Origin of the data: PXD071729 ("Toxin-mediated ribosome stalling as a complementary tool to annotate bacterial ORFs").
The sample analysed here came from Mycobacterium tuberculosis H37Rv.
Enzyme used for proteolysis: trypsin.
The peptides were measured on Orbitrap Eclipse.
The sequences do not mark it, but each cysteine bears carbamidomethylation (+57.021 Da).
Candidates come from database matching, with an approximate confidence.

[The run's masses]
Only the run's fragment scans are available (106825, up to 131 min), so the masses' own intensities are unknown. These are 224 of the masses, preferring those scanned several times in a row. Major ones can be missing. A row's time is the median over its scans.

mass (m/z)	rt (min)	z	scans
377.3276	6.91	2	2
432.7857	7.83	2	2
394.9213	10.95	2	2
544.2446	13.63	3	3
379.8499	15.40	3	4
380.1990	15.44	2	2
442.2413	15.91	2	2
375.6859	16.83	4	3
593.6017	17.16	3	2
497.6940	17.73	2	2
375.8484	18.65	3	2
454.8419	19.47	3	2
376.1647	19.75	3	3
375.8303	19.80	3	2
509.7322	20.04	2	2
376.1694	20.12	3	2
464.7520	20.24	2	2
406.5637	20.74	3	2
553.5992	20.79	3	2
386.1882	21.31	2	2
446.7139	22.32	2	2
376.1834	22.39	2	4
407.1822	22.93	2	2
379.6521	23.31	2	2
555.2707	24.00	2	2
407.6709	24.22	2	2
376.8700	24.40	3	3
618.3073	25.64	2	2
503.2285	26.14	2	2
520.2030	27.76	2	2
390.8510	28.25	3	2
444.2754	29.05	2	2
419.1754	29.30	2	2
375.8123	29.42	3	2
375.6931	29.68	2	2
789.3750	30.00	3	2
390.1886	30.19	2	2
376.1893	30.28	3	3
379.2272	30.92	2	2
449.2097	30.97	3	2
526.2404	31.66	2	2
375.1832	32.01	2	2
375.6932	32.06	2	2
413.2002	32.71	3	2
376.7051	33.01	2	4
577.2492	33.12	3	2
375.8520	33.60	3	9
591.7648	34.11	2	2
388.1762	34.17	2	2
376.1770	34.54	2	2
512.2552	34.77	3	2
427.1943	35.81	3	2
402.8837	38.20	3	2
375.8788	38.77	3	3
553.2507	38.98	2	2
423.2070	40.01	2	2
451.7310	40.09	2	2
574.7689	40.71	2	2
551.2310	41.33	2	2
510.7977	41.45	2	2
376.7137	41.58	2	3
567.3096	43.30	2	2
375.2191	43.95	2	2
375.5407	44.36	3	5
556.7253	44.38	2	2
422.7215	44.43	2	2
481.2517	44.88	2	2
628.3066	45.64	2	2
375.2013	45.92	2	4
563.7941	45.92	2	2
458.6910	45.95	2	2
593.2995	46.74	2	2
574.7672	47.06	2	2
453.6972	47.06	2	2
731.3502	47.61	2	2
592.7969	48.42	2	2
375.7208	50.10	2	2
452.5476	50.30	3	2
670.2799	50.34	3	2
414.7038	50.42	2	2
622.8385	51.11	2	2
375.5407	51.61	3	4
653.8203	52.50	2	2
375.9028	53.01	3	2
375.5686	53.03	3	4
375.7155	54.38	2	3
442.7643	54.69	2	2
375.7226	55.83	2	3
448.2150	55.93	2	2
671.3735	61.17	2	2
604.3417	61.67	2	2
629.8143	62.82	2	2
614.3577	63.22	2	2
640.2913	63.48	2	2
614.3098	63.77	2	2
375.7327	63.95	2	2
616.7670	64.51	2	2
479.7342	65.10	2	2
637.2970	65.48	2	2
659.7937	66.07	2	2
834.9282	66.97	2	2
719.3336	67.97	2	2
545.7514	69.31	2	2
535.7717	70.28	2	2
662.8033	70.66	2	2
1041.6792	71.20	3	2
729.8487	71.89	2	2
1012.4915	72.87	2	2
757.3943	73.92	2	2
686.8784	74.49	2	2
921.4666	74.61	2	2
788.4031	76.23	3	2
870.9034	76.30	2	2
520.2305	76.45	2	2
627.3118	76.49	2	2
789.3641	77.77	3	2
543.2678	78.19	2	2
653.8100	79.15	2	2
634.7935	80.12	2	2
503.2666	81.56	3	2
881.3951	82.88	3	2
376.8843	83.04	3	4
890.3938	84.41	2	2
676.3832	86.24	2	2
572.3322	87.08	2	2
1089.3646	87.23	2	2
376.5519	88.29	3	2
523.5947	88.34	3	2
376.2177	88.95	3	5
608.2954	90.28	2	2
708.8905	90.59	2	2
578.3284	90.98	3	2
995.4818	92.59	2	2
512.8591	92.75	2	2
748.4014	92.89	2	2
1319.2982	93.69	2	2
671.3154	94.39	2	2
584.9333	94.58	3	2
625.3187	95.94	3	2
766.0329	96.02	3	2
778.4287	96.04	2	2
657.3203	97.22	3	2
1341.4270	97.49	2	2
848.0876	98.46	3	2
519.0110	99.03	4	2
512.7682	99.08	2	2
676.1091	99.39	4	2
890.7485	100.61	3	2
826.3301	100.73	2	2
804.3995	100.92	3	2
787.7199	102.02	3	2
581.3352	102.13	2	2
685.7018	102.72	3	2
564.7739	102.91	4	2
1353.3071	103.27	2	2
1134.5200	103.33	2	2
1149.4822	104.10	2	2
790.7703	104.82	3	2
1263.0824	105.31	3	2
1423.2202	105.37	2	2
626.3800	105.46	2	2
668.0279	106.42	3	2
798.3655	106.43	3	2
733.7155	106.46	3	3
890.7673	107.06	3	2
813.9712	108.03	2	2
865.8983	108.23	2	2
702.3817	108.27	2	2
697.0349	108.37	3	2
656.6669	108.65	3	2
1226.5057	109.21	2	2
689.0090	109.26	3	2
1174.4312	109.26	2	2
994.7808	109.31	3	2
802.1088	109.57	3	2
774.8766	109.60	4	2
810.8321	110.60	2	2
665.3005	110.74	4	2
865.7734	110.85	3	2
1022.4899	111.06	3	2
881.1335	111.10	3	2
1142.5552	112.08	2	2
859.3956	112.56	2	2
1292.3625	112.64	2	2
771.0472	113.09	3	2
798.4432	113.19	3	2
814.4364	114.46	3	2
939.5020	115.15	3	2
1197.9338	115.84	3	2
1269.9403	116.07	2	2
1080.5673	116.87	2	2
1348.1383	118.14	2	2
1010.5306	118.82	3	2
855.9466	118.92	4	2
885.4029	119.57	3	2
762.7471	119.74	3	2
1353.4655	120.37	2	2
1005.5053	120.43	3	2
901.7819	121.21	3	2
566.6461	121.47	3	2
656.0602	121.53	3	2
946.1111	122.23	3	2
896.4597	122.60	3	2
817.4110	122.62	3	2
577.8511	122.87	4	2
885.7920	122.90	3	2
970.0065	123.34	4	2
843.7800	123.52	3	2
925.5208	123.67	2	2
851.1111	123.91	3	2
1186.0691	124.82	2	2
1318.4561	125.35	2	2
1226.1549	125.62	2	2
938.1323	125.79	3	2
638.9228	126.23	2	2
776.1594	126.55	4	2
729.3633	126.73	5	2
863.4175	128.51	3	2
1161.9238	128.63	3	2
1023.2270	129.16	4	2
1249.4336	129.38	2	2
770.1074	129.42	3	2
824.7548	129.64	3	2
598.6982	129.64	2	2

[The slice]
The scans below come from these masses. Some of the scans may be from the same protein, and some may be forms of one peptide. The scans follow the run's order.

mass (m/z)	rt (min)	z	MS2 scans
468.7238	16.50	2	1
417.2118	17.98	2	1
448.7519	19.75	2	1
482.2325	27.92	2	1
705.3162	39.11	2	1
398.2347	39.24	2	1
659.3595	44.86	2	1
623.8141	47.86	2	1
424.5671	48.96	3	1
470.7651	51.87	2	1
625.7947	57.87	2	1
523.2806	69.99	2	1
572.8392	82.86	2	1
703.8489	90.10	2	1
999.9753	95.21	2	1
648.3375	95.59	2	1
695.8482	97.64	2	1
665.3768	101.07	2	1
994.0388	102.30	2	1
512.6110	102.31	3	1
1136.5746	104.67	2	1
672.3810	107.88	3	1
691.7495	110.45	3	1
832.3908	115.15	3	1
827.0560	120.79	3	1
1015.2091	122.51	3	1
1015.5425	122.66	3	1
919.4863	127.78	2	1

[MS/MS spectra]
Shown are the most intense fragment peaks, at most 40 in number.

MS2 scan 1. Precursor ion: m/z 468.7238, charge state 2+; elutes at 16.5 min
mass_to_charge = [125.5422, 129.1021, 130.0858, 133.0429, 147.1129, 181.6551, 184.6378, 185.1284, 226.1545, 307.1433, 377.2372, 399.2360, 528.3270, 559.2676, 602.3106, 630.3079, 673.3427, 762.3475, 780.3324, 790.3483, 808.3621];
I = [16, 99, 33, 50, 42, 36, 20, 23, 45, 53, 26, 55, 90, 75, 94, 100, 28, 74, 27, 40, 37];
Peptide call: RIECACK
Estimated confidence: 99%
From: Type II NADH:quinone oxidoreductase NdhA (ndhA, P95200)
Assigned peaks:
| m/z | ion |
|---|---|
| 147.1129 | y1 +K |
| 307.1433 | y2 +C |
| 780.3324 | y6 |
| 399.2360 | b3 +RIE |
| 559.2676 | b4 +C |
| 630.3079 | b5 +A |
| 790.3483 | b6 +C |
| 129.1021 | y1-H2O |
| 130.0858 | y1-NH3 |
| 602.3106 | a5 |
| 133.0429 | immonium C(cam) |

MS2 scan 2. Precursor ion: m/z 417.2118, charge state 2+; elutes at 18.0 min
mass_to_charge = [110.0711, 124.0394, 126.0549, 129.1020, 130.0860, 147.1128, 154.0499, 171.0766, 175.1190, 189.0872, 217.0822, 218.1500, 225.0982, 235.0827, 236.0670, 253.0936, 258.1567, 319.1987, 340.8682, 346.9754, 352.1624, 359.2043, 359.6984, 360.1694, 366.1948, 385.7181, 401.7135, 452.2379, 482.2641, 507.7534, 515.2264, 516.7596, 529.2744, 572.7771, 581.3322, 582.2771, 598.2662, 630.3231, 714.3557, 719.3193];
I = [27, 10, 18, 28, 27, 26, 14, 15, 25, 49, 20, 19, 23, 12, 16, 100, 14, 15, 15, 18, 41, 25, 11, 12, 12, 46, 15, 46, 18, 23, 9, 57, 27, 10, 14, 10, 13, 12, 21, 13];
Peptide call: DHVYTAK
Estimated confidence: 99%
From: Probable sulfatase (atsG, Q6MX51)
Assigned peaks:
| m/z | ion |
|---|---|
| 147.1128 | y1 +K |
| 218.1500 | y2 +A |
| 319.1987 | y3 +T |
| 482.2641 | y4 +Y |
| 581.3322 | y5 +V |
| 359.6984 | y6^2 +H |
| 253.0936 | b2 +DH |
| 352.1624 | b3 +V |
| 515.2264 | b4 +Y |
| 129.1020 | y1-H2O |
| 130.0860 | y1-NH3 |
| 235.0827 | b2-H2O |
| 598.2662 | b5-H2O |
| 225.0982 | a2 |
| 110.0711 | immonium H |

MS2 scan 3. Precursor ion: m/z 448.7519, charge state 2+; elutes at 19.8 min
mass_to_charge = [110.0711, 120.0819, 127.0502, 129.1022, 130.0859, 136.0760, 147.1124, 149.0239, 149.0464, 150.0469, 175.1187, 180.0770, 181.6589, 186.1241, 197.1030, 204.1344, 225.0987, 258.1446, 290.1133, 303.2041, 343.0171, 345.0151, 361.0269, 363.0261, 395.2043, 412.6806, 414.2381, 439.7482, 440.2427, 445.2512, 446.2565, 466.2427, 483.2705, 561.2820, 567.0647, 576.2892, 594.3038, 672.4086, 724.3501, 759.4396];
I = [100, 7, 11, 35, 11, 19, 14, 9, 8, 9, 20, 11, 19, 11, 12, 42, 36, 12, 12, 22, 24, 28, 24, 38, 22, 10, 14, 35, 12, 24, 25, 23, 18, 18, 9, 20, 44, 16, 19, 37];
Peptide call: HSAVAQVGK
Estimated confidence: 99%
From: Type II NADH:quinone oxidoreductase NdhA (ndhA, P95200)
Assigned peaks:
| m/z | ion |
|---|---|
| 147.1124 | y1 +K |
| 204.1344 | y2 +G |
| 303.2041 | y3 +V |
| 672.4086 | y7 |
| 759.4396 | y8 +S |
| 225.0987 | b2 +HS |
| 395.2043 | b4 +AV |
| 466.2427 | b5 +A |
| 594.3038 | b6 +Q |
| 129.1022 | y1-H2O |
| 130.0859 | y1-NH3 |
| 186.1241 | y2-H2O |
| 414.2381 | y4-NH3 |
| 576.2892 | b6-H2O |
| 197.1030 | a2 |
| 439.7482 | prec-H2O^2 |
| 440.2427 | prec-NH3^2 |
| 258.1446 | SAV internal |
| 110.0711 | immonium H |

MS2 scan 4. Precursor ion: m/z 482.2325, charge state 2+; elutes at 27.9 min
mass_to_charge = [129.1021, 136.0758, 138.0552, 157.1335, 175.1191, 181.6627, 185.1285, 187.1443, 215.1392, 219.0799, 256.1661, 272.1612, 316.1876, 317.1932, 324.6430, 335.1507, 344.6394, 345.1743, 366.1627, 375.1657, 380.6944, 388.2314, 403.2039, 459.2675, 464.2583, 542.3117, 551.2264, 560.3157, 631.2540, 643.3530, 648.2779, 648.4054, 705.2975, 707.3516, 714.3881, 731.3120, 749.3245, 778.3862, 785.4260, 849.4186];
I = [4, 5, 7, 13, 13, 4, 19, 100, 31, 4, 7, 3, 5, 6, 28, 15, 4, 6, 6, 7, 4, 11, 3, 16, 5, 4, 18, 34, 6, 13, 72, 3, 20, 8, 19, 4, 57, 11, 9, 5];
Peptide call: TITPSECR
Estimated confidence: 99%
From: Type II NADH:quinone oxidoreductase NdhA (ndhA, P95200)
Assigned peaks:
| m/z | ion |
|---|---|
| 175.1191 | y1 +R |
| 335.1507 | y2 +C |
| 551.2264 | y4 +SE |
| 648.2779 | y5 +P |
| 324.6430 | y5^2 |
| 749.3245 | y6 +T |
| 375.1657 | y6^2 |
| 215.1392 | b2 +TI |
| 316.1876 | b3 +T |
| 631.2540 | y5-NH3 |
| 731.3120 | y6-H2O |
| 366.1627 | y6-H2O^2 |
| 187.1443 | a2 |
Probable second peptide in the scan: LAAM(+15.99)TAAAAR (2+, m/z 481.76): b2 185.1285, b3 256.1661, y3 317.1932, y4 388.2314, b4 403.2039, y5 459.2675, y6 560.3157, y7 707.3516, y8 778.3862

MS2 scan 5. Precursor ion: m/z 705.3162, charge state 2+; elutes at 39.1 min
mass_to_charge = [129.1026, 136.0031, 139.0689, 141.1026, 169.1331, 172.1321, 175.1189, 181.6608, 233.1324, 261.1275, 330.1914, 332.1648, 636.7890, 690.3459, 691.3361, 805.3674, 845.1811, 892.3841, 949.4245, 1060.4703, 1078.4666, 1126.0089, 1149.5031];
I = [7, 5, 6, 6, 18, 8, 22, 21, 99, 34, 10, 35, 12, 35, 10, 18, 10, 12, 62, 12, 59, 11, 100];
Peptide call: M(+15.99)IAEGSDGTEIDR
Estimated confidence: 99%
From: Type II NADH:quinone oxidoreductase NdhA (ndhA, P95200)
Assigned peaks:
| m/z | ion |
|---|---|
| 175.1189 | y1 +R |
| 690.3459 | y6 |
| 805.3674 | y7 +D |
| 949.4245 | y9 +GS |
| 1078.4666 | y10 +E |
| 1149.5031 | y11 +A |
| 261.1275 | b2 +M(+15.99)I |
| 332.1648 | b3 +A |
| 233.1324 | a2 |

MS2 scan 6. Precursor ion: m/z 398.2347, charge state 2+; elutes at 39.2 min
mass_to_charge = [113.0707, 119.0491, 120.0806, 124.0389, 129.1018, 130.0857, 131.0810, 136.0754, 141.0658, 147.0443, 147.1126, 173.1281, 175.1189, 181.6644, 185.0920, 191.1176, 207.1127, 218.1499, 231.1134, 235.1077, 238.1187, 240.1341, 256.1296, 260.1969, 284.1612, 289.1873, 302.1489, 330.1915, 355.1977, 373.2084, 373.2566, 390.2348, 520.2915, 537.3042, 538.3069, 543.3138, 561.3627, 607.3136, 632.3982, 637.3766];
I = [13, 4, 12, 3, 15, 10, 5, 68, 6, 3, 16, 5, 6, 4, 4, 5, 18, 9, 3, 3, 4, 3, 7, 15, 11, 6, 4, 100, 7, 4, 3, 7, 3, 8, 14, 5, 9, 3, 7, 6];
Peptide call: YATTVIK
Estimated confidence: 98%
From: Type II NADH:quinone oxidoreductase NdhA (ndhA, P95200)
Assigned peaks:
| m/z | ion |
|---|---|
| 147.1126 | y1 +K |
| 260.1969 | y2 +I |
| 561.3627 | y5 +TTV |
| 632.3982 | y6 +A |
| 235.1077 | b2 +YA |
| 129.1018 | y1-H2O |
| 130.0857 | y1-NH3 |
| 207.1127 | a2 |
| 373.2084 | ATTV internal |
| 136.0754 | immonium Y |

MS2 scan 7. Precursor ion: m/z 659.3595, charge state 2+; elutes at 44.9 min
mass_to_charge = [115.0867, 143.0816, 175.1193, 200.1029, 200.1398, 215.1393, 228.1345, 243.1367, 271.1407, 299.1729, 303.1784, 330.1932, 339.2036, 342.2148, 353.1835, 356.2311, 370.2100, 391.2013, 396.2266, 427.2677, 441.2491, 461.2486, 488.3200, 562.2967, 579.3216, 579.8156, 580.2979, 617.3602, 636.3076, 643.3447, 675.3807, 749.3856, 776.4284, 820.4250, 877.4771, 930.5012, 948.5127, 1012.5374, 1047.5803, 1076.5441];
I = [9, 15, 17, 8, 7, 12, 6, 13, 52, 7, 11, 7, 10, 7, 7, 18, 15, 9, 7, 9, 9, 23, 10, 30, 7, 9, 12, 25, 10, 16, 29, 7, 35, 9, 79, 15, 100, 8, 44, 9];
Peptide call: AAQVATTLTGTQR
Estimated confidence: 99%
From: Nucleoside triphosphate pyrophosphatase (Rv3282, P9WK27)
Assigned peaks:
| m/z | ion |
|---|---|
| 175.1193 | y1 +R |
| 303.1784 | y2 +Q |
| 461.2486 | y4 +GT |
| 562.2967 | y5 +T |
| 675.3807 | y6 +L |
| 776.4284 | y7 +T |
| 877.4771 | y8 +T |
| 948.5127 | y9 +A |
| 1047.5803 | y10 +V |
| 143.0816 | b2 +AA |
| 271.1407 | b3 +Q |
| 370.2100 | b4 +V |
| 441.2491 | b5 +A |
| 643.3447 | b7 +TT |
| 930.5012 | y9-H2O |
| 579.3216 | y11-H2O^2 |
| 579.8156 | y11-NH3^2 |
| 353.1835 | b4-NH3 |
| 115.0867 | a2 |
| 342.2148 | a4 |
| 200.1029 | AQ internal |
| 200.1398 | QV-CO internal |
| 215.1393 | TL internal |
| 228.1345 | QV internal |
| 299.1729 | AQV internal |
Probable second peptide in the scan: LEAGQALASSPM(+15.99)K (2+, m/z 659.84): b2 243.1367, y3 391.2013, y6 636.3076, y7 749.3856, y8 820.4250, y11 1076.5441

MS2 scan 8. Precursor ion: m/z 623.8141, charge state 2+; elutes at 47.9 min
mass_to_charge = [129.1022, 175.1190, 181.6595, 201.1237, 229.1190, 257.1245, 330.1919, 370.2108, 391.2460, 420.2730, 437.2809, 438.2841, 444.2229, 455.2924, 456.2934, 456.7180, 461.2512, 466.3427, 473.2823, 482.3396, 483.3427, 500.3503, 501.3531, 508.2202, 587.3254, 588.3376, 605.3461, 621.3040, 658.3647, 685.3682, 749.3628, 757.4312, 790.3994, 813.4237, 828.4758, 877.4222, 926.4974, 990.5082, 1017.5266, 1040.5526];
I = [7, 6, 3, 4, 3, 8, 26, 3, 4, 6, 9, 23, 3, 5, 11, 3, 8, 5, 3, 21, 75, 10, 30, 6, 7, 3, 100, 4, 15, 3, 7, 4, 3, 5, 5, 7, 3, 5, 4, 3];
Peptide call: GAQLQQLGM(+15.99)ER
Estimated confidence: 90%
From: Uridylate kinase (pyrH, P9WHK5)
Assigned peaks:
| m/z | ion |
|---|---|
| 175.1190 | y1 +R |
| 508.2202 | y4 +GM(+15.99)E |
| 621.3040 | y5 +L |
| 749.3628 | y6 +Q |
| 877.4222 | y7 +Q |
| 990.5082 | y8 +L |
| 257.1245 | b3 +GAQ |
| 370.2108 | b4 +L |
| 444.2229 | y4-CH4SO |
| 685.3682 | y6-CH4SO |
| 813.4237 | y7-CH4SO |

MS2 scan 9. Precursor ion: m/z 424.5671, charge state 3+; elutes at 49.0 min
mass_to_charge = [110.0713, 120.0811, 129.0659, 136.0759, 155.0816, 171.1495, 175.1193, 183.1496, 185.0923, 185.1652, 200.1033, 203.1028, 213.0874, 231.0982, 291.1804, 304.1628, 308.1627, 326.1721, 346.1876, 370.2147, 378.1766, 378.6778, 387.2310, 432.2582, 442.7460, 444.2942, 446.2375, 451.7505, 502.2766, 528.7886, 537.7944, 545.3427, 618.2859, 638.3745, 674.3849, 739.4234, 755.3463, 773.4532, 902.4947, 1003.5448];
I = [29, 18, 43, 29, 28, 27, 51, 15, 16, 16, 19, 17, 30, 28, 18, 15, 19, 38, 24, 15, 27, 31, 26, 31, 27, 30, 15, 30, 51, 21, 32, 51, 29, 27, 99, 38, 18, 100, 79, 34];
Peptide call: AGQLYTGHGVIR
Estimated confidence: 99%
From: Nucleoside triphosphate pyrophosphatase (Rv3282, P9WK27)
Assigned peaks:
| m/z | ion |
|---|---|
| 175.1193 | y1 +R |
| 444.2942 | y4 +GVI |
| 291.1804 | y5^2 +H |
| 638.3745 | y6 +G |
| 739.4234 | y7 +T |
| 902.4947 | y8 +Y |
| 451.7505 | y8^2 |
| 129.0659 | b2 +AG |
| 442.7460 | y8-H2O^2 |
| 110.0713 | immonium H |
| 136.0759 | immonium Y |
Probable second peptide in the scan: AGAATEVELKER (3+, m/z 425.23): b3 200.1033, y2 304.1628, y3 432.2582, y4 545.3427, y5 674.3849, y6 773.4532, y8 1003.5448

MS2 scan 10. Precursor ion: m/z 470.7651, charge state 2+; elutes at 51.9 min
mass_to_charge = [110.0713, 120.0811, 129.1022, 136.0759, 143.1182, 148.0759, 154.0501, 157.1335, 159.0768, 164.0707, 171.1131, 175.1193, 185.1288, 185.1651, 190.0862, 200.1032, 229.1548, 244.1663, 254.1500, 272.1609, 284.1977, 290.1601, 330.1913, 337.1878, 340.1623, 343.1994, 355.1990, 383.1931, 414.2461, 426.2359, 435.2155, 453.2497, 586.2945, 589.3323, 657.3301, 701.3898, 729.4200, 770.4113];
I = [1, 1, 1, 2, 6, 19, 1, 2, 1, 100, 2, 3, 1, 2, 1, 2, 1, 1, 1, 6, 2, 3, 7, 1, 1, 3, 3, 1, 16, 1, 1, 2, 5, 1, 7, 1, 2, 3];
Peptide call: GLLAGDPAAR
Estimated confidence: 99%
From: Tyrosine recombinase XerC (xerC, P9WF35)
Assigned peaks:
| m/z | ion |
|---|---|
| 175.1193 | y1 +R |
| 414.2461 | y4 +PAA |
| 586.2945 | y6 +GD |
| 657.3301 | y7 +A |
| 770.4113 | y8 +L |
| 171.1131 | b2 +GL |
| 284.1977 | b3 +L |
| 143.1182 | a2 |

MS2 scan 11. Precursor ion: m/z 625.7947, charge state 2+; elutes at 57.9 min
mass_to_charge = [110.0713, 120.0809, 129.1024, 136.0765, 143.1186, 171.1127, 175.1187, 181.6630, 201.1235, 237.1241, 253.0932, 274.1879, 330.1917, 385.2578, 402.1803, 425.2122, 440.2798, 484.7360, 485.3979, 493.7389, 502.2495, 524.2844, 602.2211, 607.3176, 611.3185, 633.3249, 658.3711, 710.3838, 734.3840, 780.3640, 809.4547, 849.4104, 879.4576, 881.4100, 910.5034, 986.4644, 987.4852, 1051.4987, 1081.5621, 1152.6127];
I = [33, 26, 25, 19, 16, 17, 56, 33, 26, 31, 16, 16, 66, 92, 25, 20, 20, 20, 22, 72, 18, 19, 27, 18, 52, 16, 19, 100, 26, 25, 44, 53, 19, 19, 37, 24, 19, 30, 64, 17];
Peptide call: TYHDSFDPIR
Estimated confidence: 99%
From: Probable sulfatase (atsG, Q6MX51)
Assigned peaks:
| m/z | ion |
|---|---|
| 175.1187 | y1 +R |
| 385.2578 | y3 +PI |
| 734.3840 | y6 +SFD |
| 849.4104 | y7 +D |
| 425.2122 | y7^2 |
| 986.4644 | y8 +H |
| 493.7389 | y8^2 |
| 402.1803 | b3 +TYH |
| 484.7360 | y8-H2O^2 |
| 237.1241 | a2 |
| 110.0713 | immonium H |
| 120.0809 | immonium F |
| 136.0765 | immonium Y |

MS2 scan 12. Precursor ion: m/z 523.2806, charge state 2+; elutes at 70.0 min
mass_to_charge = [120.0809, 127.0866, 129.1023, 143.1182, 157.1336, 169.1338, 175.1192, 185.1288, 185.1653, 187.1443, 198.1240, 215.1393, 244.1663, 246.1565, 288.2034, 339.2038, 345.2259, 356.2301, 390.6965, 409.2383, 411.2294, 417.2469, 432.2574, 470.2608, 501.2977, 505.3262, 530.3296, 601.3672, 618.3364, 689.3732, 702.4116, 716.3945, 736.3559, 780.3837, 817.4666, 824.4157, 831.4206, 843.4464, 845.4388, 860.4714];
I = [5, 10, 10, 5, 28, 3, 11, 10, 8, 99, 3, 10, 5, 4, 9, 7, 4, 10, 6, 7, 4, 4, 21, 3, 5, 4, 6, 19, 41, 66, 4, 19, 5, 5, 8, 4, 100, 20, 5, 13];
Peptide call: TIDDALELR
Estimated confidence: 99%
From: Type II NADH:quinone oxidoreductase NdhA (ndhA, P95200)
Assigned peaks:
| m/z | ion |
|---|---|
| 175.1192 | y1 +R |
| 288.2034 | y2 +L |
| 417.2469 | y3 +E |
| 530.3296 | y4 +L |
| 601.3672 | y5 +A |
| 716.3945 | y6 +D |
| 831.4206 | y7 +D |
| 215.1393 | b2 +TI |
| 187.1443 | a2 |
| 157.1336 | AL-CO internal |
| 185.1288 | AL internal |

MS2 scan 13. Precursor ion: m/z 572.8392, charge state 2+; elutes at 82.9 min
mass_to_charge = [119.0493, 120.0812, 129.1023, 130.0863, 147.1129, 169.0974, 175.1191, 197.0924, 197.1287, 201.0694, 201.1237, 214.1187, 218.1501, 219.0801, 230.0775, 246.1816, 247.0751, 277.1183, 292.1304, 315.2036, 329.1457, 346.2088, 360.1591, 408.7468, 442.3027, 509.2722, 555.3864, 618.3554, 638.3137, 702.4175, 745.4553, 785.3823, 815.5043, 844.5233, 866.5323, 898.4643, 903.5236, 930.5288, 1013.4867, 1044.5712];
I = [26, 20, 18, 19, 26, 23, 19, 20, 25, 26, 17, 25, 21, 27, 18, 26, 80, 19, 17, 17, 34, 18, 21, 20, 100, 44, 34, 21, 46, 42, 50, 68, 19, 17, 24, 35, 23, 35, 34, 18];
Peptide call: AASAVGLLSVTR
Estimated confidence: 90%
From: Conserved protein (Rv1489, L7N692)
Assigned peaks:
| m/z | ion |
|---|---|
| 175.1191 | y1 +R |
| 745.4553 | y7 |
| 844.5233 | y8 +V |
Probable second peptide in the scan: VNDLM(+15.99)LPVVK (2+, m/z 572.33): y1 147.1129, b2 214.1187, y2 246.1816, b3 329.1457, y4 442.3027, y5 555.3864, y6 702.4175, y7 815.5043, b8 898.4643, y8 930.5288, y9 1044.5712

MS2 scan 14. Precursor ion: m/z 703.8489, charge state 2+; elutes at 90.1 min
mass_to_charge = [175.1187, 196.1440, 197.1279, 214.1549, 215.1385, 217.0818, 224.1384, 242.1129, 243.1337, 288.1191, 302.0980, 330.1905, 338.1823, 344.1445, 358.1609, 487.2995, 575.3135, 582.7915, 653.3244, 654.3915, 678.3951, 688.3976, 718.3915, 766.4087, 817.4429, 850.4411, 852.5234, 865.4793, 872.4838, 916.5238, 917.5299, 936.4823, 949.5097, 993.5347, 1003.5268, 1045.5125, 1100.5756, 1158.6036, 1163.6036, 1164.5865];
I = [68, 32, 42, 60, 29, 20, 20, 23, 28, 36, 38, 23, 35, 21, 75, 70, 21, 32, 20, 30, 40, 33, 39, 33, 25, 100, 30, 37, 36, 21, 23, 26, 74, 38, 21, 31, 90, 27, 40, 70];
Peptide call: TM(+15.99)IDIDDDLLAR
Estimated confidence: 70%
Other contenders: WASTGAATGRWSR (5%); anything else (25%)
From: Antitoxin VapB21 (vapB21, P9WJ43), if the peptide is right
Assigned peaks, assuming the first:
| m/z | ion |
|---|---|
| 175.1187 | y1 +R |
| 1045.5125 | y9 |
| 1158.6036 | y10 +I |
| 653.3244 | y11^2 +M(+15.99) |
Probable second peptide in the scan: DADIQVLSIDYR (2+, m/z 704.36): b3 302.0980, y2 338.1823, y6 766.4087, y7 865.4793, y8 993.5347

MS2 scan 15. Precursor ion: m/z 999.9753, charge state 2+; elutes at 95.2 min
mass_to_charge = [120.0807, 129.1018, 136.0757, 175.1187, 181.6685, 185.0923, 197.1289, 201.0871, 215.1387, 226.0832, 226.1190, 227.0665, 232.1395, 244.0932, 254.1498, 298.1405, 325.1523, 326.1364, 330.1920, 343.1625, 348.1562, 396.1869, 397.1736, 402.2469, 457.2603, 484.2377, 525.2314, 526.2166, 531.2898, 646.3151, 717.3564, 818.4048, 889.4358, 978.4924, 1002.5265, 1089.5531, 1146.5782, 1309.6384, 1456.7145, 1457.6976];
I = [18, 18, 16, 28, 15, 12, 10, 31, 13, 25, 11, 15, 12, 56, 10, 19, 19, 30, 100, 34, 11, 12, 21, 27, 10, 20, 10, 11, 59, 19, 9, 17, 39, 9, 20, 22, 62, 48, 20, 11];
Peptide call: QDVAEFYGSIATADEAVGR
Estimated confidence: 99%
From: Probable sulfatase (atsG, Q6MX51)
Assigned peaks:
| m/z | ion |
|---|---|
| 175.1187 | y1 +R |
| 232.1395 | y2 +G |
| 402.2469 | y4 +AV |
| 531.2898 | y5 +E |
| 646.3151 | y6 +D |
| 717.3564 | y7 +A |
| 818.4048 | y8 +T |
| 889.4358 | y9 +A |
| 1002.5265 | y10 +I |
| 1089.5531 | y11 +S |
| 1146.5782 | y12 +G |
| 1309.6384 | y13 +Y |
| 1456.7145 | y14 +F |
| 244.0932 | b2 +QD |
| 343.1625 | b3 +V |
| 226.0832 | b2-H2O |
| 227.0665 | b2-NH3 |
| 325.1523 | b3-H2O |
| 326.1364 | b3-NH3 |
| 396.1869 | b4-H2O |
| 397.1736 | b4-NH3 |
| 525.2314 | b5-H2O |
| 526.2166 | b5-NH3 |
| 201.0871 | AE internal |
| 348.1562 | AEF internal |
| 120.0807 | immonium F |
| 136.0757 | immonium Y |

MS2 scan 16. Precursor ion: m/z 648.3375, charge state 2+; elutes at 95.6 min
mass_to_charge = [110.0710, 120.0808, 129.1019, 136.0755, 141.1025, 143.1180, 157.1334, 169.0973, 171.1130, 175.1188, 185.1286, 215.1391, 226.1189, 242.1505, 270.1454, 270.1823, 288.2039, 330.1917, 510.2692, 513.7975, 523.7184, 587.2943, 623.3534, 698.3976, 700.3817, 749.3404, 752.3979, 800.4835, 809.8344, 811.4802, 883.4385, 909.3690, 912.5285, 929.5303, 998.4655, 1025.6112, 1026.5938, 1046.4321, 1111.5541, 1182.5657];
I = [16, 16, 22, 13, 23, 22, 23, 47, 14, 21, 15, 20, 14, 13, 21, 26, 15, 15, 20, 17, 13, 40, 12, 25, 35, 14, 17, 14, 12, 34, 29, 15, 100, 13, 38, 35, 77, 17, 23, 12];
Peptide call: LALDMEIATYR
Estimated confidence: 99%
Assigned peaks:
| m/z | ion |
|---|---|
| 175.1188 | y1 +R |
| 510.2692 | y4 +ATY |
| 623.3534 | y5 +I |
| 752.3979 | y6 +E |
| 883.4385 | y7 +M |
| 998.4655 | y8 +D |
| 1111.5541 | y9 +L |
| 185.1286 | b2 +LA |
| 157.1334 | a2 |
| 136.0755 | immonium Y |

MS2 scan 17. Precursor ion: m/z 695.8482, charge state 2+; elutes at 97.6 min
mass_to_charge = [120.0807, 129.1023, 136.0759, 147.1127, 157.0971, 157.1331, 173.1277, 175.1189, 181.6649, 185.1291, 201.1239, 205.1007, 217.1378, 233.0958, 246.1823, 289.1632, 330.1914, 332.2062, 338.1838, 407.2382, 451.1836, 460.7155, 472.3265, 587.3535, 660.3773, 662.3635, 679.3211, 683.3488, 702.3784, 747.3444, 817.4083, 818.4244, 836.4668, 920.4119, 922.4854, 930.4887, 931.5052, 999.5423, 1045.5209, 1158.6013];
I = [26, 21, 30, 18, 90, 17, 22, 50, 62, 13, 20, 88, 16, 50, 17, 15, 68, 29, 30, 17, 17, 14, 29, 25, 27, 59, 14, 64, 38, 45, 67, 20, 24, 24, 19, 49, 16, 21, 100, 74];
Peptide call: TMIDIDDDLLAR
Estimated confidence: 99%
From: Antitoxin VapB21 (vapB21, P9WJ43)
Assigned peaks:
| m/z | ion |
|---|---|
| 175.1189 | y1 +R |
| 472.3265 | y4 +LLA |
| 587.3535 | y5 +D |
| 702.3784 | y6 +D |
| 817.4083 | y7 +D |
| 930.4887 | y8 +I |
| 1045.5209 | y9 +D |
| 1158.6013 | y10 +I |
| 233.0958 | b2 +TM |
| 205.1007 | a2 |

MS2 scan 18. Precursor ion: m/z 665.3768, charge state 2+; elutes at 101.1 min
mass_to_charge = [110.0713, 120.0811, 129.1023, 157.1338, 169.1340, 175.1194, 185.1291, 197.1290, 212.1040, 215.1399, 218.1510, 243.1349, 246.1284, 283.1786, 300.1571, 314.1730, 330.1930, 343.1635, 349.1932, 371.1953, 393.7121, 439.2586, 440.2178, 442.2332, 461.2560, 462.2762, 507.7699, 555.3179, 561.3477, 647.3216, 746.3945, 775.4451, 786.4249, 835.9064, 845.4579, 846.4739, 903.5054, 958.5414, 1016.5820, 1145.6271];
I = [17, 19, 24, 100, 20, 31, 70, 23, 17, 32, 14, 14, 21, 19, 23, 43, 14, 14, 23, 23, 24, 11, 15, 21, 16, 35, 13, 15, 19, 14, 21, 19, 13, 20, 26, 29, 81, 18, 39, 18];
Peptide call: ALEIGADVVLMAK
Estimated confidence: 99%
From: Uridylate kinase (pyrH, P9WHK5)
Assigned peaks:
| m/z | ion |
|---|---|
| 218.1510 | y2 +AK |
| 349.1932 | y3 +M |
| 462.2762 | y4 +L |
| 561.3477 | y5 +V |
| 775.4451 | y7 +DV |
| 846.4739 | y8 +A |
| 903.5054 | y9 +G |
| 1016.5820 | y10 +I |
| 1145.6271 | y11 +E |
| 185.1291 | b2 +AL |
| 314.1730 | b3 +E |
| 555.3179 | b6 +IGA |
| 129.1023 | y1-H2O |
| 157.1338 | a2 |
| 215.1399 | LE-CO internal |
| 243.1349 | LE internal |
| 343.1635 | GADV internal |
Probable second peptide in the scan: ADIALVVADAGWK (2+, m/z 664.87): b3 300.1571, b4 371.1953, y4 461.2560, y6 647.3216, y8 845.4579, y9 958.5414

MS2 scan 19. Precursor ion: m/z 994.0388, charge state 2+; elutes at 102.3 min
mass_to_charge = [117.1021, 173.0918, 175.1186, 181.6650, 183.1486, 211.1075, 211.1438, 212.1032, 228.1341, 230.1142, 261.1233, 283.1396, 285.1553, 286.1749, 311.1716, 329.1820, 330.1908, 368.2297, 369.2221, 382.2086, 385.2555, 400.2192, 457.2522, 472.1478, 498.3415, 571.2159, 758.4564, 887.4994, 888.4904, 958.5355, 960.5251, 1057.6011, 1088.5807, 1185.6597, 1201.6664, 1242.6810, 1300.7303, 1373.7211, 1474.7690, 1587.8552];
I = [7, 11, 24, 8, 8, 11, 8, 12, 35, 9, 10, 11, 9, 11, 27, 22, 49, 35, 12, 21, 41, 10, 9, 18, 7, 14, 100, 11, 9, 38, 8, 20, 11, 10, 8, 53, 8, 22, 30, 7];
Peptide call: VQTAITMGQVAEPYLPLR
Estimated confidence: 99%
From: Uridylate kinase (pyrH, P9WHK5)
Assigned peaks:
| m/z | ion |
|---|---|
| 175.1186 | y1 +R |
| 385.2555 | y3 +PL |
| 498.3415 | y4 +L |
| 758.4564 | y6 +PY |
| 887.4994 | y7 +E |
| 958.5355 | y8 +A |
| 1057.6011 | y9 +V |
| 1185.6597 | y10 +Q |
| 1242.6810 | y11 +G |
| 1373.7211 | y12 +M |
| 1474.7690 | y13 +T |
| 1587.8552 | y14 +I |
| 228.1341 | b2 +VQ |
| 329.1820 | b3 +T |
| 400.2192 | b4 +A |
| 368.2297 | y3-NH3 |
| 211.1075 | b2-NH3 |
| 311.1716 | b3-H2O |
| 382.2086 | b4-H2O |
| 173.0918 | TA internal |
| 183.1486 | LP-CO internal |
| 211.1438 | LP internal |
| 212.1032 | QT-H2O internal |
| 230.1142 | QT internal |
| 261.1233 | PY internal |
| 285.1553 | GQV internal |
| 286.1749 | TAI internal |

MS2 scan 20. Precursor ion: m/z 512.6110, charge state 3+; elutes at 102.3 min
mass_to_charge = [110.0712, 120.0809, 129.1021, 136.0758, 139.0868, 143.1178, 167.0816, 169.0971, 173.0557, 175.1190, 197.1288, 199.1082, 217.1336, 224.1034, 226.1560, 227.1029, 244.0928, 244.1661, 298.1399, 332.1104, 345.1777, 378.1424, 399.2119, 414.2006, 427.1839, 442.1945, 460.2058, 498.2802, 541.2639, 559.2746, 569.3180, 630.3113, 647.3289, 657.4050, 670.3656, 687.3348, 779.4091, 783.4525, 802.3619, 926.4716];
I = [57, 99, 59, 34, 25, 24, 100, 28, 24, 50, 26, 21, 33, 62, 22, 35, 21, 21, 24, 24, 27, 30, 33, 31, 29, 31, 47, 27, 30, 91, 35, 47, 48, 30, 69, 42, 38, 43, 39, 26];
Peptide call: VNPEAELLTAVSHR
Estimated confidence: 90%
From: Uridylate kinase (pyrH, P9WHK5)
Assigned peaks:
| m/z | ion |
|---|---|
| 175.1190 | y1 +R |
| 399.2119 | y3 +SH |
| 498.2802 | y4 +V |
| 569.3180 | y5 +A |
| 670.3656 | y6 +T |
| 783.4525 | y7 +L |
| 110.0712 | immonium H |

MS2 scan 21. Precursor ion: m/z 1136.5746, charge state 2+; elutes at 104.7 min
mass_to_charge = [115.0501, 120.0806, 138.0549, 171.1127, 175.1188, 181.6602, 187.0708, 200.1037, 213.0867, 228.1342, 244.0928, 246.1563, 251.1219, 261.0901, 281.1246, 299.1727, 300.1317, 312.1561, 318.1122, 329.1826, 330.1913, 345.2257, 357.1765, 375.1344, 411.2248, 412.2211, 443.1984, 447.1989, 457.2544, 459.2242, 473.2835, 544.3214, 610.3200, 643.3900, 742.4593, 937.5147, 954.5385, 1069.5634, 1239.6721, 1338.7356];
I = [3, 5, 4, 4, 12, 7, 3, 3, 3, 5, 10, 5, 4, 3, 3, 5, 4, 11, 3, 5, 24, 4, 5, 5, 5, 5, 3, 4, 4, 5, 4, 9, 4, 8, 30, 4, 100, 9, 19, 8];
Peptide call: LGGEMFGGGQVGLDPDVVAQVAR
Estimated confidence: 99%
From: Uridylate kinase (pyrH, P9WHK5)
Assigned peaks:
| m/z | ion |
|---|---|
| 175.1188 | y1 +R |
| 246.1563 | y2 +A |
| 345.2257 | y3 +V |
| 473.2835 | y4 +Q |
| 544.3214 | y5 +A |
| 643.3900 | y6 +V |
| 742.4593 | y7 +V |
| 954.5385 | y9 +PD |
| 1069.5634 | y10 +D |
| 1239.6721 | y12 +GL |
| 1338.7356 | y13 +V |
| 171.1127 | b2 +LG |
| 228.1342 | b3 +G |
| 357.1765 | b4 +E |
| 937.5147 | y9-NH3 |
| 329.1826 | a4 |
| 115.0501 | GG internal |
| 187.0708 | GE internal |
| 200.1037 | AQ internal |
| 213.0867 | DP internal |
| 244.0928 | GGE internal |
| 261.0901 | EM internal |
| 299.1727 | VAQ internal |
| 300.1317 | GGGQ internal |
| 312.1561 | PDV internal |
| 318.1122 | GEM internal |
| 375.1344 | GGEM internal |
| 411.2248 | PDVV internal |
| 610.3200 | PDVVAQ internal |
| 120.0806 | immonium F |

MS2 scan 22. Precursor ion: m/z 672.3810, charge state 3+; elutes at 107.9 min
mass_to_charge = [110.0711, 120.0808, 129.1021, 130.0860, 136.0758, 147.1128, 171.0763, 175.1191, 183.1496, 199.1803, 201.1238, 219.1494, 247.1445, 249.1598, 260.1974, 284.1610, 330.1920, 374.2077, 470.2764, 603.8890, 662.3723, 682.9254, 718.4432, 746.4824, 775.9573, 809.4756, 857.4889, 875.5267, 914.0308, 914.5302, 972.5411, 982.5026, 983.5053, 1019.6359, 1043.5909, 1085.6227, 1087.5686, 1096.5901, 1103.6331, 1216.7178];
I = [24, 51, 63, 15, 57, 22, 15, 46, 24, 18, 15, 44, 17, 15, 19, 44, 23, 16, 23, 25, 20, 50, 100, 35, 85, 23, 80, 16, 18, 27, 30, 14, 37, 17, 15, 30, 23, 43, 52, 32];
Peptide call: STLYDAGTGIALIIRPPTR
Estimated confidence: 90%
From: Probable sulfatase (atsG, Q6MX51)
Assigned peaks:
| m/z | ion |
|---|---|
| 175.1191 | y1 +R |
| 470.2764 | y4 +PPT |
| 603.8890 | y11^2 |
| 682.9254 | y13^2 +GT |
| 718.4432 | y14^2 +A |
| 775.9573 | y15^2 +D |
| 857.4889 | y16^2 +Y |
| 914.0308 | y17^2 +L |
| 1019.6359 | y9-NH3 |
| 171.0763 | b2-H2O |
| 284.1610 | b3-H2O |
| 136.0758 | immonium Y |
| 914.5302 | y17^2 iso1 |
Probable second peptide in the scan: KLDIEPIYLLK (2+, m/z 672.91): y1 147.1128, y2 260.1974, y6 746.4824, b7 809.4756, y7 875.5267, b8 972.5411, b9 1085.6227, y9 1103.6331, y10 1216.7178

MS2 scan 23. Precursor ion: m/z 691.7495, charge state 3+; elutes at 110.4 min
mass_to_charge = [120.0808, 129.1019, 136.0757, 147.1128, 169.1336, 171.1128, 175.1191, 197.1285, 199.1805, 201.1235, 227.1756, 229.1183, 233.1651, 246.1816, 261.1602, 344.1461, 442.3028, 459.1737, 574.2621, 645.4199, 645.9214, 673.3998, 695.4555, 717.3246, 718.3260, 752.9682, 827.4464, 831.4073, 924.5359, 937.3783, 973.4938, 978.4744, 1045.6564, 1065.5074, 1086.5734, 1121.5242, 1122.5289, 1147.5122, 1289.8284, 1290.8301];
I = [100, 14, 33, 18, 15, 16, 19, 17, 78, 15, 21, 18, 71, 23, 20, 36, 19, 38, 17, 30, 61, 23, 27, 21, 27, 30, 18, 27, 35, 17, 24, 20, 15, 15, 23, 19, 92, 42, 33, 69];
Peptide call: LLDDLDVPVSVRPVLPVVK
Estimated confidence: 90%
From: Conserved protein (Rv1489, L7N692)
Assigned peaks:
| m/z | ion |
|---|---|
| 147.1128 | y1 +K |
| 246.1816 | y2 +V |
| 442.3028 | y4 +PV |
| 1289.8284 | y12 |
| 645.4199 | y12^2 |
| 227.1756 | b2 +LL |
| 129.1019 | y1-H2O |
| 199.1805 | a2 |

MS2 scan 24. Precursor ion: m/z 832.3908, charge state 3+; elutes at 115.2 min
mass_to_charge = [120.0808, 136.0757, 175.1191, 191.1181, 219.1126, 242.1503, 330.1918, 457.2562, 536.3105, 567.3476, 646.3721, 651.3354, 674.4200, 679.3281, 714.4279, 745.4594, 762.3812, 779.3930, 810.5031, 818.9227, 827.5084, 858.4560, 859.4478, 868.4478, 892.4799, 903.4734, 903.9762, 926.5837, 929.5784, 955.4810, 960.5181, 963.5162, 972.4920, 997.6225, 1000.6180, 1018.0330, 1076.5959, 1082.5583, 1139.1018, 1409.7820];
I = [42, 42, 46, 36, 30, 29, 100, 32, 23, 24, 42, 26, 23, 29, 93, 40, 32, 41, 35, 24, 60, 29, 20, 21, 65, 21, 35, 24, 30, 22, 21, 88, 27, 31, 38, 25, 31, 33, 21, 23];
Peptide call: SDYM(+15.99)GM(+15.99)LGTVMNSLALQDFLEK
Estimated confidence: 35%
Other contenders: SDYM(+15.99)GMLGTVM(+15.99)NSLALQDFLEK (35%); SDYMGM(+15.99)LGTVM(+15.99)NSLALQDFLEK (20%)
From: Uridylate kinase (pyrH, P9WHK5)
Assigned peaks, assuming the first:
| m/z | ion |
|---|---|
| 536.3105 | y4 |
| 651.3354 | y5 +D |
| 779.3930 | y6 +Q |
| 892.4799 | y7 +L |
| 963.5162 | y8 +A |
| 1076.5959 | y9 +L |
| 120.0808 | immonium F |
| 136.0757 | immonium Y |
Probable second peptide in the scan: AGLPTSAEDKGAQATVAALATALTLR (3+, m/z 833.13): y1 175.1191, b3 242.1503, y6 674.4200, y7 745.4594, y9 929.5784, y10 1000.6180

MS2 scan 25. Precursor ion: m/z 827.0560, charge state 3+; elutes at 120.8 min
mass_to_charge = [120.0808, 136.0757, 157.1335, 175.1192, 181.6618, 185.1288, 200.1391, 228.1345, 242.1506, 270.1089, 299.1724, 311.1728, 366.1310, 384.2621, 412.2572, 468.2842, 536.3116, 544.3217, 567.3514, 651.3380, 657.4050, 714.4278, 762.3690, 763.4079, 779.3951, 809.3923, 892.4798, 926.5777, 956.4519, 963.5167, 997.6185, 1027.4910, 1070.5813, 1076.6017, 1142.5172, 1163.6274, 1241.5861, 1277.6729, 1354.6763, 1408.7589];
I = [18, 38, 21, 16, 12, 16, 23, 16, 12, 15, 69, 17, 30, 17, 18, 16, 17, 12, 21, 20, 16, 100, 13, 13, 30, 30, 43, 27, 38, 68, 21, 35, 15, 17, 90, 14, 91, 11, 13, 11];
Peptide call: SDYMGMLGTVM(+15.99)NSLALQDFLEK
Estimated confidence: 40%
Other contenders: SDYMGM(+15.99)LGTVMNSLALQDFLEK (25%); SDYM(+15.99)GMLGTVMNSLALQDFLEK (25%)
From: Uridylate kinase (pyrH, P9WHK5)
Assigned peaks, assuming the first:
| m/z | ion |
|---|---|
| 536.3116 | y4 |
| 651.3380 | y5 +D |
| 779.3951 | y6 +Q |
| 892.4798 | y7 +L |
| 963.5167 | y8 +A |
| 1076.6017 | y9 +L |
| 1163.6274 | y10 +S |
| 1277.6729 | y11 +N |
| 366.1310 | b3 +SDY |
| 762.3690 | y6-NH3 |
| 120.0808 | immonium F |
| 136.0757 | immonium Y |

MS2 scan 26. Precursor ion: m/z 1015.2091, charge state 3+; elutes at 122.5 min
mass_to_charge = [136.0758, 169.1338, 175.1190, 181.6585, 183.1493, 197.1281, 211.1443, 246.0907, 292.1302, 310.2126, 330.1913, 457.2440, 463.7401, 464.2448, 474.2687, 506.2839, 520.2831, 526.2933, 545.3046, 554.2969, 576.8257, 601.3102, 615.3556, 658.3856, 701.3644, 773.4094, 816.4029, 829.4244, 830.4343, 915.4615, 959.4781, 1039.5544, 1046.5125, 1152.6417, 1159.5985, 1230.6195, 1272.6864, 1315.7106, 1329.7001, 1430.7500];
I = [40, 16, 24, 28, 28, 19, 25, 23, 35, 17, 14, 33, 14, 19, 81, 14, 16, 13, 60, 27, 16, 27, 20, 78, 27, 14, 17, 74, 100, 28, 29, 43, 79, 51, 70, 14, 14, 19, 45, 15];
Peptide call: TTTHLFQPLLYQVATGILSEGDIAPTTR
Estimated confidence: 99%
From: Type II NADH:quinone oxidoreductase NdhA (ndhA, P95200)
Assigned peaks:
| m/z | ion |
|---|---|
| 175.1190 | y1 +R |
| 474.2687 | y4 +PTT |
| 545.3046 | y5 +A |
| 658.3856 | y6 +I |
| 773.4094 | y7 +D |
| 830.4343 | y8 +G |
| 959.4781 | y9 +E |
| 1046.5125 | y10 +S |
| 1159.5985 | y11 +L |
| 1272.6864 | y12 +I |
| 1329.7001 | y13 +G |
| 1430.7500 | y14 +T |
| 554.2969 | b5 |
| 701.3644 | b6 +F |
| 829.4244 | b7 +Q |
| 463.7401 | b8^2 +P |
| 1039.5544 | b9 +L |
| 520.2831 | b9^2 |
| 1152.6417 | b10 +L |
| 576.8257 | b10^2 |
| 1315.7106 | b11 +Y |
| 457.2440 | y4-NH3 |
| 183.1493 | PL-CO internal |
| 211.1443 | PL internal |
| 292.1302 | YQ internal |
| 136.0758 | immonium Y |

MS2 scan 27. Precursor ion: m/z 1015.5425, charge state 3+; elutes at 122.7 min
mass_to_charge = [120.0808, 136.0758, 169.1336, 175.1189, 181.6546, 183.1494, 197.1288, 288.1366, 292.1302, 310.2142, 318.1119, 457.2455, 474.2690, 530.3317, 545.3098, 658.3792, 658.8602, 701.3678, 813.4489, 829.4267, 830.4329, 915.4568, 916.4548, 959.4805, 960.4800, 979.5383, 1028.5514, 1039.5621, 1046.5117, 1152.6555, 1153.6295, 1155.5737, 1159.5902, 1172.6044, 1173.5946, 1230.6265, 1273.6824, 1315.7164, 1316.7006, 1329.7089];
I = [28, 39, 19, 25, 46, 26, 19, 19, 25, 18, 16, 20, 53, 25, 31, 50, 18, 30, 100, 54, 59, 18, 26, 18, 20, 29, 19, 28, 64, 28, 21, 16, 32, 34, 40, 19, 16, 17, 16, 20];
Peptide call: TTTHLFQPLLYQVATGILSEGDIAPTTR via the M+1 peak
Estimated confidence: 99%
From: Type II NADH:quinone oxidoreductase NdhA (ndhA, P95200)
Assigned peaks:
| m/z | ion |
|---|---|
| 175.1189 | y1 +R |
| 474.2690 | y4 +PTT |
| 545.3098 | y5 +A |
| 658.3792 | y6 +I |
| 830.4329 | y8 +GD |
| 959.4805 | y9 +E |
| 1046.5117 | y10 +S |
| 1159.5902 | y11 +L |
| 1329.7089 | y13 +GI |
| 701.3678 | b6 |
| 829.4267 | b7 +Q |
| 1039.5621 | b9 +PL |
| 1152.6555 | b10 +L |
| 1315.7164 | b11 +Y |
| 457.2455 | y4-NH3 |
| 292.1302 | YQ internal |
| 120.0808 | immonium F |
| 136.0758 | immonium Y |
| 960.4800 | y9 iso1 |

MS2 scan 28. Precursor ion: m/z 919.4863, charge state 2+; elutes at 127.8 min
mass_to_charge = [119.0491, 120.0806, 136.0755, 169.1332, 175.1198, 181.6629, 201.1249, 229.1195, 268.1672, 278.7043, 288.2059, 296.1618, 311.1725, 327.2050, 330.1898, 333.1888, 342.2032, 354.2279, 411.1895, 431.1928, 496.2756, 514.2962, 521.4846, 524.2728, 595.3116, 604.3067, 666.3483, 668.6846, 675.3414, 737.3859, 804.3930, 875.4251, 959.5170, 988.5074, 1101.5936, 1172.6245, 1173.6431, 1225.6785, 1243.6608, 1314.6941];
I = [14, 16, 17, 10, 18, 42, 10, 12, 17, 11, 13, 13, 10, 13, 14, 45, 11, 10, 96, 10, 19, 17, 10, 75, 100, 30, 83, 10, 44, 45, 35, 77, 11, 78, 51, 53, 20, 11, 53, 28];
Peptide call: (-17.03)-QAIDLAAALLAEAGVDSAR
Estimated confidence: 99%
From: Release factor glutamine methyltransferase (prmC, P9WHV3)
Assigned peaks:
| m/z | ion |
|---|---|
| 175.1198 | y1 +R |
| 333.1888 | y3 +SA |
| 604.3067 | y6 +GVD |
| 675.3414 | y7 +A |
| 804.3930 | y8 +E |
| 875.4251 | y9 +A |
| 988.5074 | y10 +L |
| 1101.5936 | y11 +L |
| 1172.6245 | y12 +A |
| 1243.6608 | y13 +A |
| 1314.6941 | y14 +A |
| 296.1618 | b3 +(-17.03)-QAI |
| 411.1895 | b4 +D |
| 524.2728 | b5 +L |
| 595.3116 | b6 +A |
| 666.3483 | b7 +A |
| 737.3859 | b8 +A |
| 431.1928 | y4-NH3 |
| 268.1672 | a3 |
| 496.2756 | a5 |
| 201.1249 | ID-CO internal |
| 229.1195 | ID internal |
| 327.2050 | LAAA internal |
| 342.2032 | IDL internal |

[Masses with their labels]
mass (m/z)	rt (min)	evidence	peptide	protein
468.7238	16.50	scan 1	RIECACK	ndhA
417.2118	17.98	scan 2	DHVYTAK	atsG
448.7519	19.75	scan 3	HSAVAQVGK	ndhA
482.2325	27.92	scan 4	TITPSECR	ndhA
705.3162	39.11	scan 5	M(+15.99)IAEGSDGTEIDR	ndhA
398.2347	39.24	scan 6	YATTVIK	ndhA
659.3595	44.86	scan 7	AAQVATTLTGTQR	Rv3282
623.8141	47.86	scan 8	GAQLQQLGM(+15.99)ER	pyrH
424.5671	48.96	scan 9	AGQLYTGHGVIR	Rv3282
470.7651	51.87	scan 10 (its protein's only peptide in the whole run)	GLLAGDPAAR	xerC (rests on one peptide)
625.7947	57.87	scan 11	TYHDSFDPIR	atsG
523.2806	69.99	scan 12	TIDDALELR	ndhA
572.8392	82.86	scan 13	AASAVGLLSVTR	Conserved protein (L7N692)
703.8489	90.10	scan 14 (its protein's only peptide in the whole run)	TM(+15.99)IDIDDDLLAR (uncertain)	vapB21, if the peptide is right (rests on one peptide)
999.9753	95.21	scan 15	QDVAEFYGSIATADEAVGR	atsG
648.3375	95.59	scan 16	LALDMEIATYR	-
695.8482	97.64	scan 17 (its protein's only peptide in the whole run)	TMIDIDDDLLAR	vapB21 (rests on one peptide)
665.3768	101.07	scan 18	ALEIGADVVLMAK	pyrH
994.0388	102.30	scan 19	VQTAITMGQVAEPYLPLR	pyrH
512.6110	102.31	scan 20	VNPEAELLTAVSHR	pyrH
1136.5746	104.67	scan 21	LGGEMFGGGQVGLDPDVVAQVAR	pyrH
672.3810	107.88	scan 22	STLYDAGTGIALIIRPPTR	atsG
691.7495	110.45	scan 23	LLDDLDVPVSVRPVLPVVK	Conserved protein (L7N692)
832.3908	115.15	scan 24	SDYM(+15.99)GM(+15.99)LGTVMNSLALQDFLEK (site uncertain)	pyrH
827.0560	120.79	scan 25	SDYMGMLGTVM(+15.99)NSLALQDFLEK (site uncertain)	pyrH
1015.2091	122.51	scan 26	TTTHLFQPLLYQVATGILSEGDIAPTTR	ndhA
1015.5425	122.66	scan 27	TTTHLFQPLLYQVATGILSEGDIAPTTR via the M+1 peak	ndhA
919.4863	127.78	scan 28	(-17.03)-QAIDLAAALLAEAGVDSAR	prmC

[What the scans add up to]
- Scans 1, 3, 4, 5, 6, 12, 26 and 27: 7 peptides of Type II NADH:quinone oxidoreductase NdhA (ndhA, P95200). These scans cover residues 46-73, 140-148, 203-210, 268-274, 288-300, 343-349 and 378-386 of its 470 residues.
- Scans 2, 11, 15 and 22: 4 peptides of Probable sulfatase (atsG, Q6MX51). These scans cover residues 194-212, 243-261 and 315-331 of its 465 residues.
- Scans 7 and 9: 2 peptides of Nucleoside triphosphate pyrophosphatase (Rv3282, P9WK27). These scans cover residues 58-70 and 112-123 of its 222 residues.
- Scans 8, 18, 19, 20, 21, 24 and 25: 6 peptides of Uridylate kinase (pyrH, P9WHK5). These scans cover residues 37-59, 83-93, 96-117, 124-141, 173-185 and 197-210 of its 261 residues.
- Scans 13 and 23: 2 peptides of Conserved protein (Rv1489, L7N692). These scans cover residues 34-64 of its 118 residues.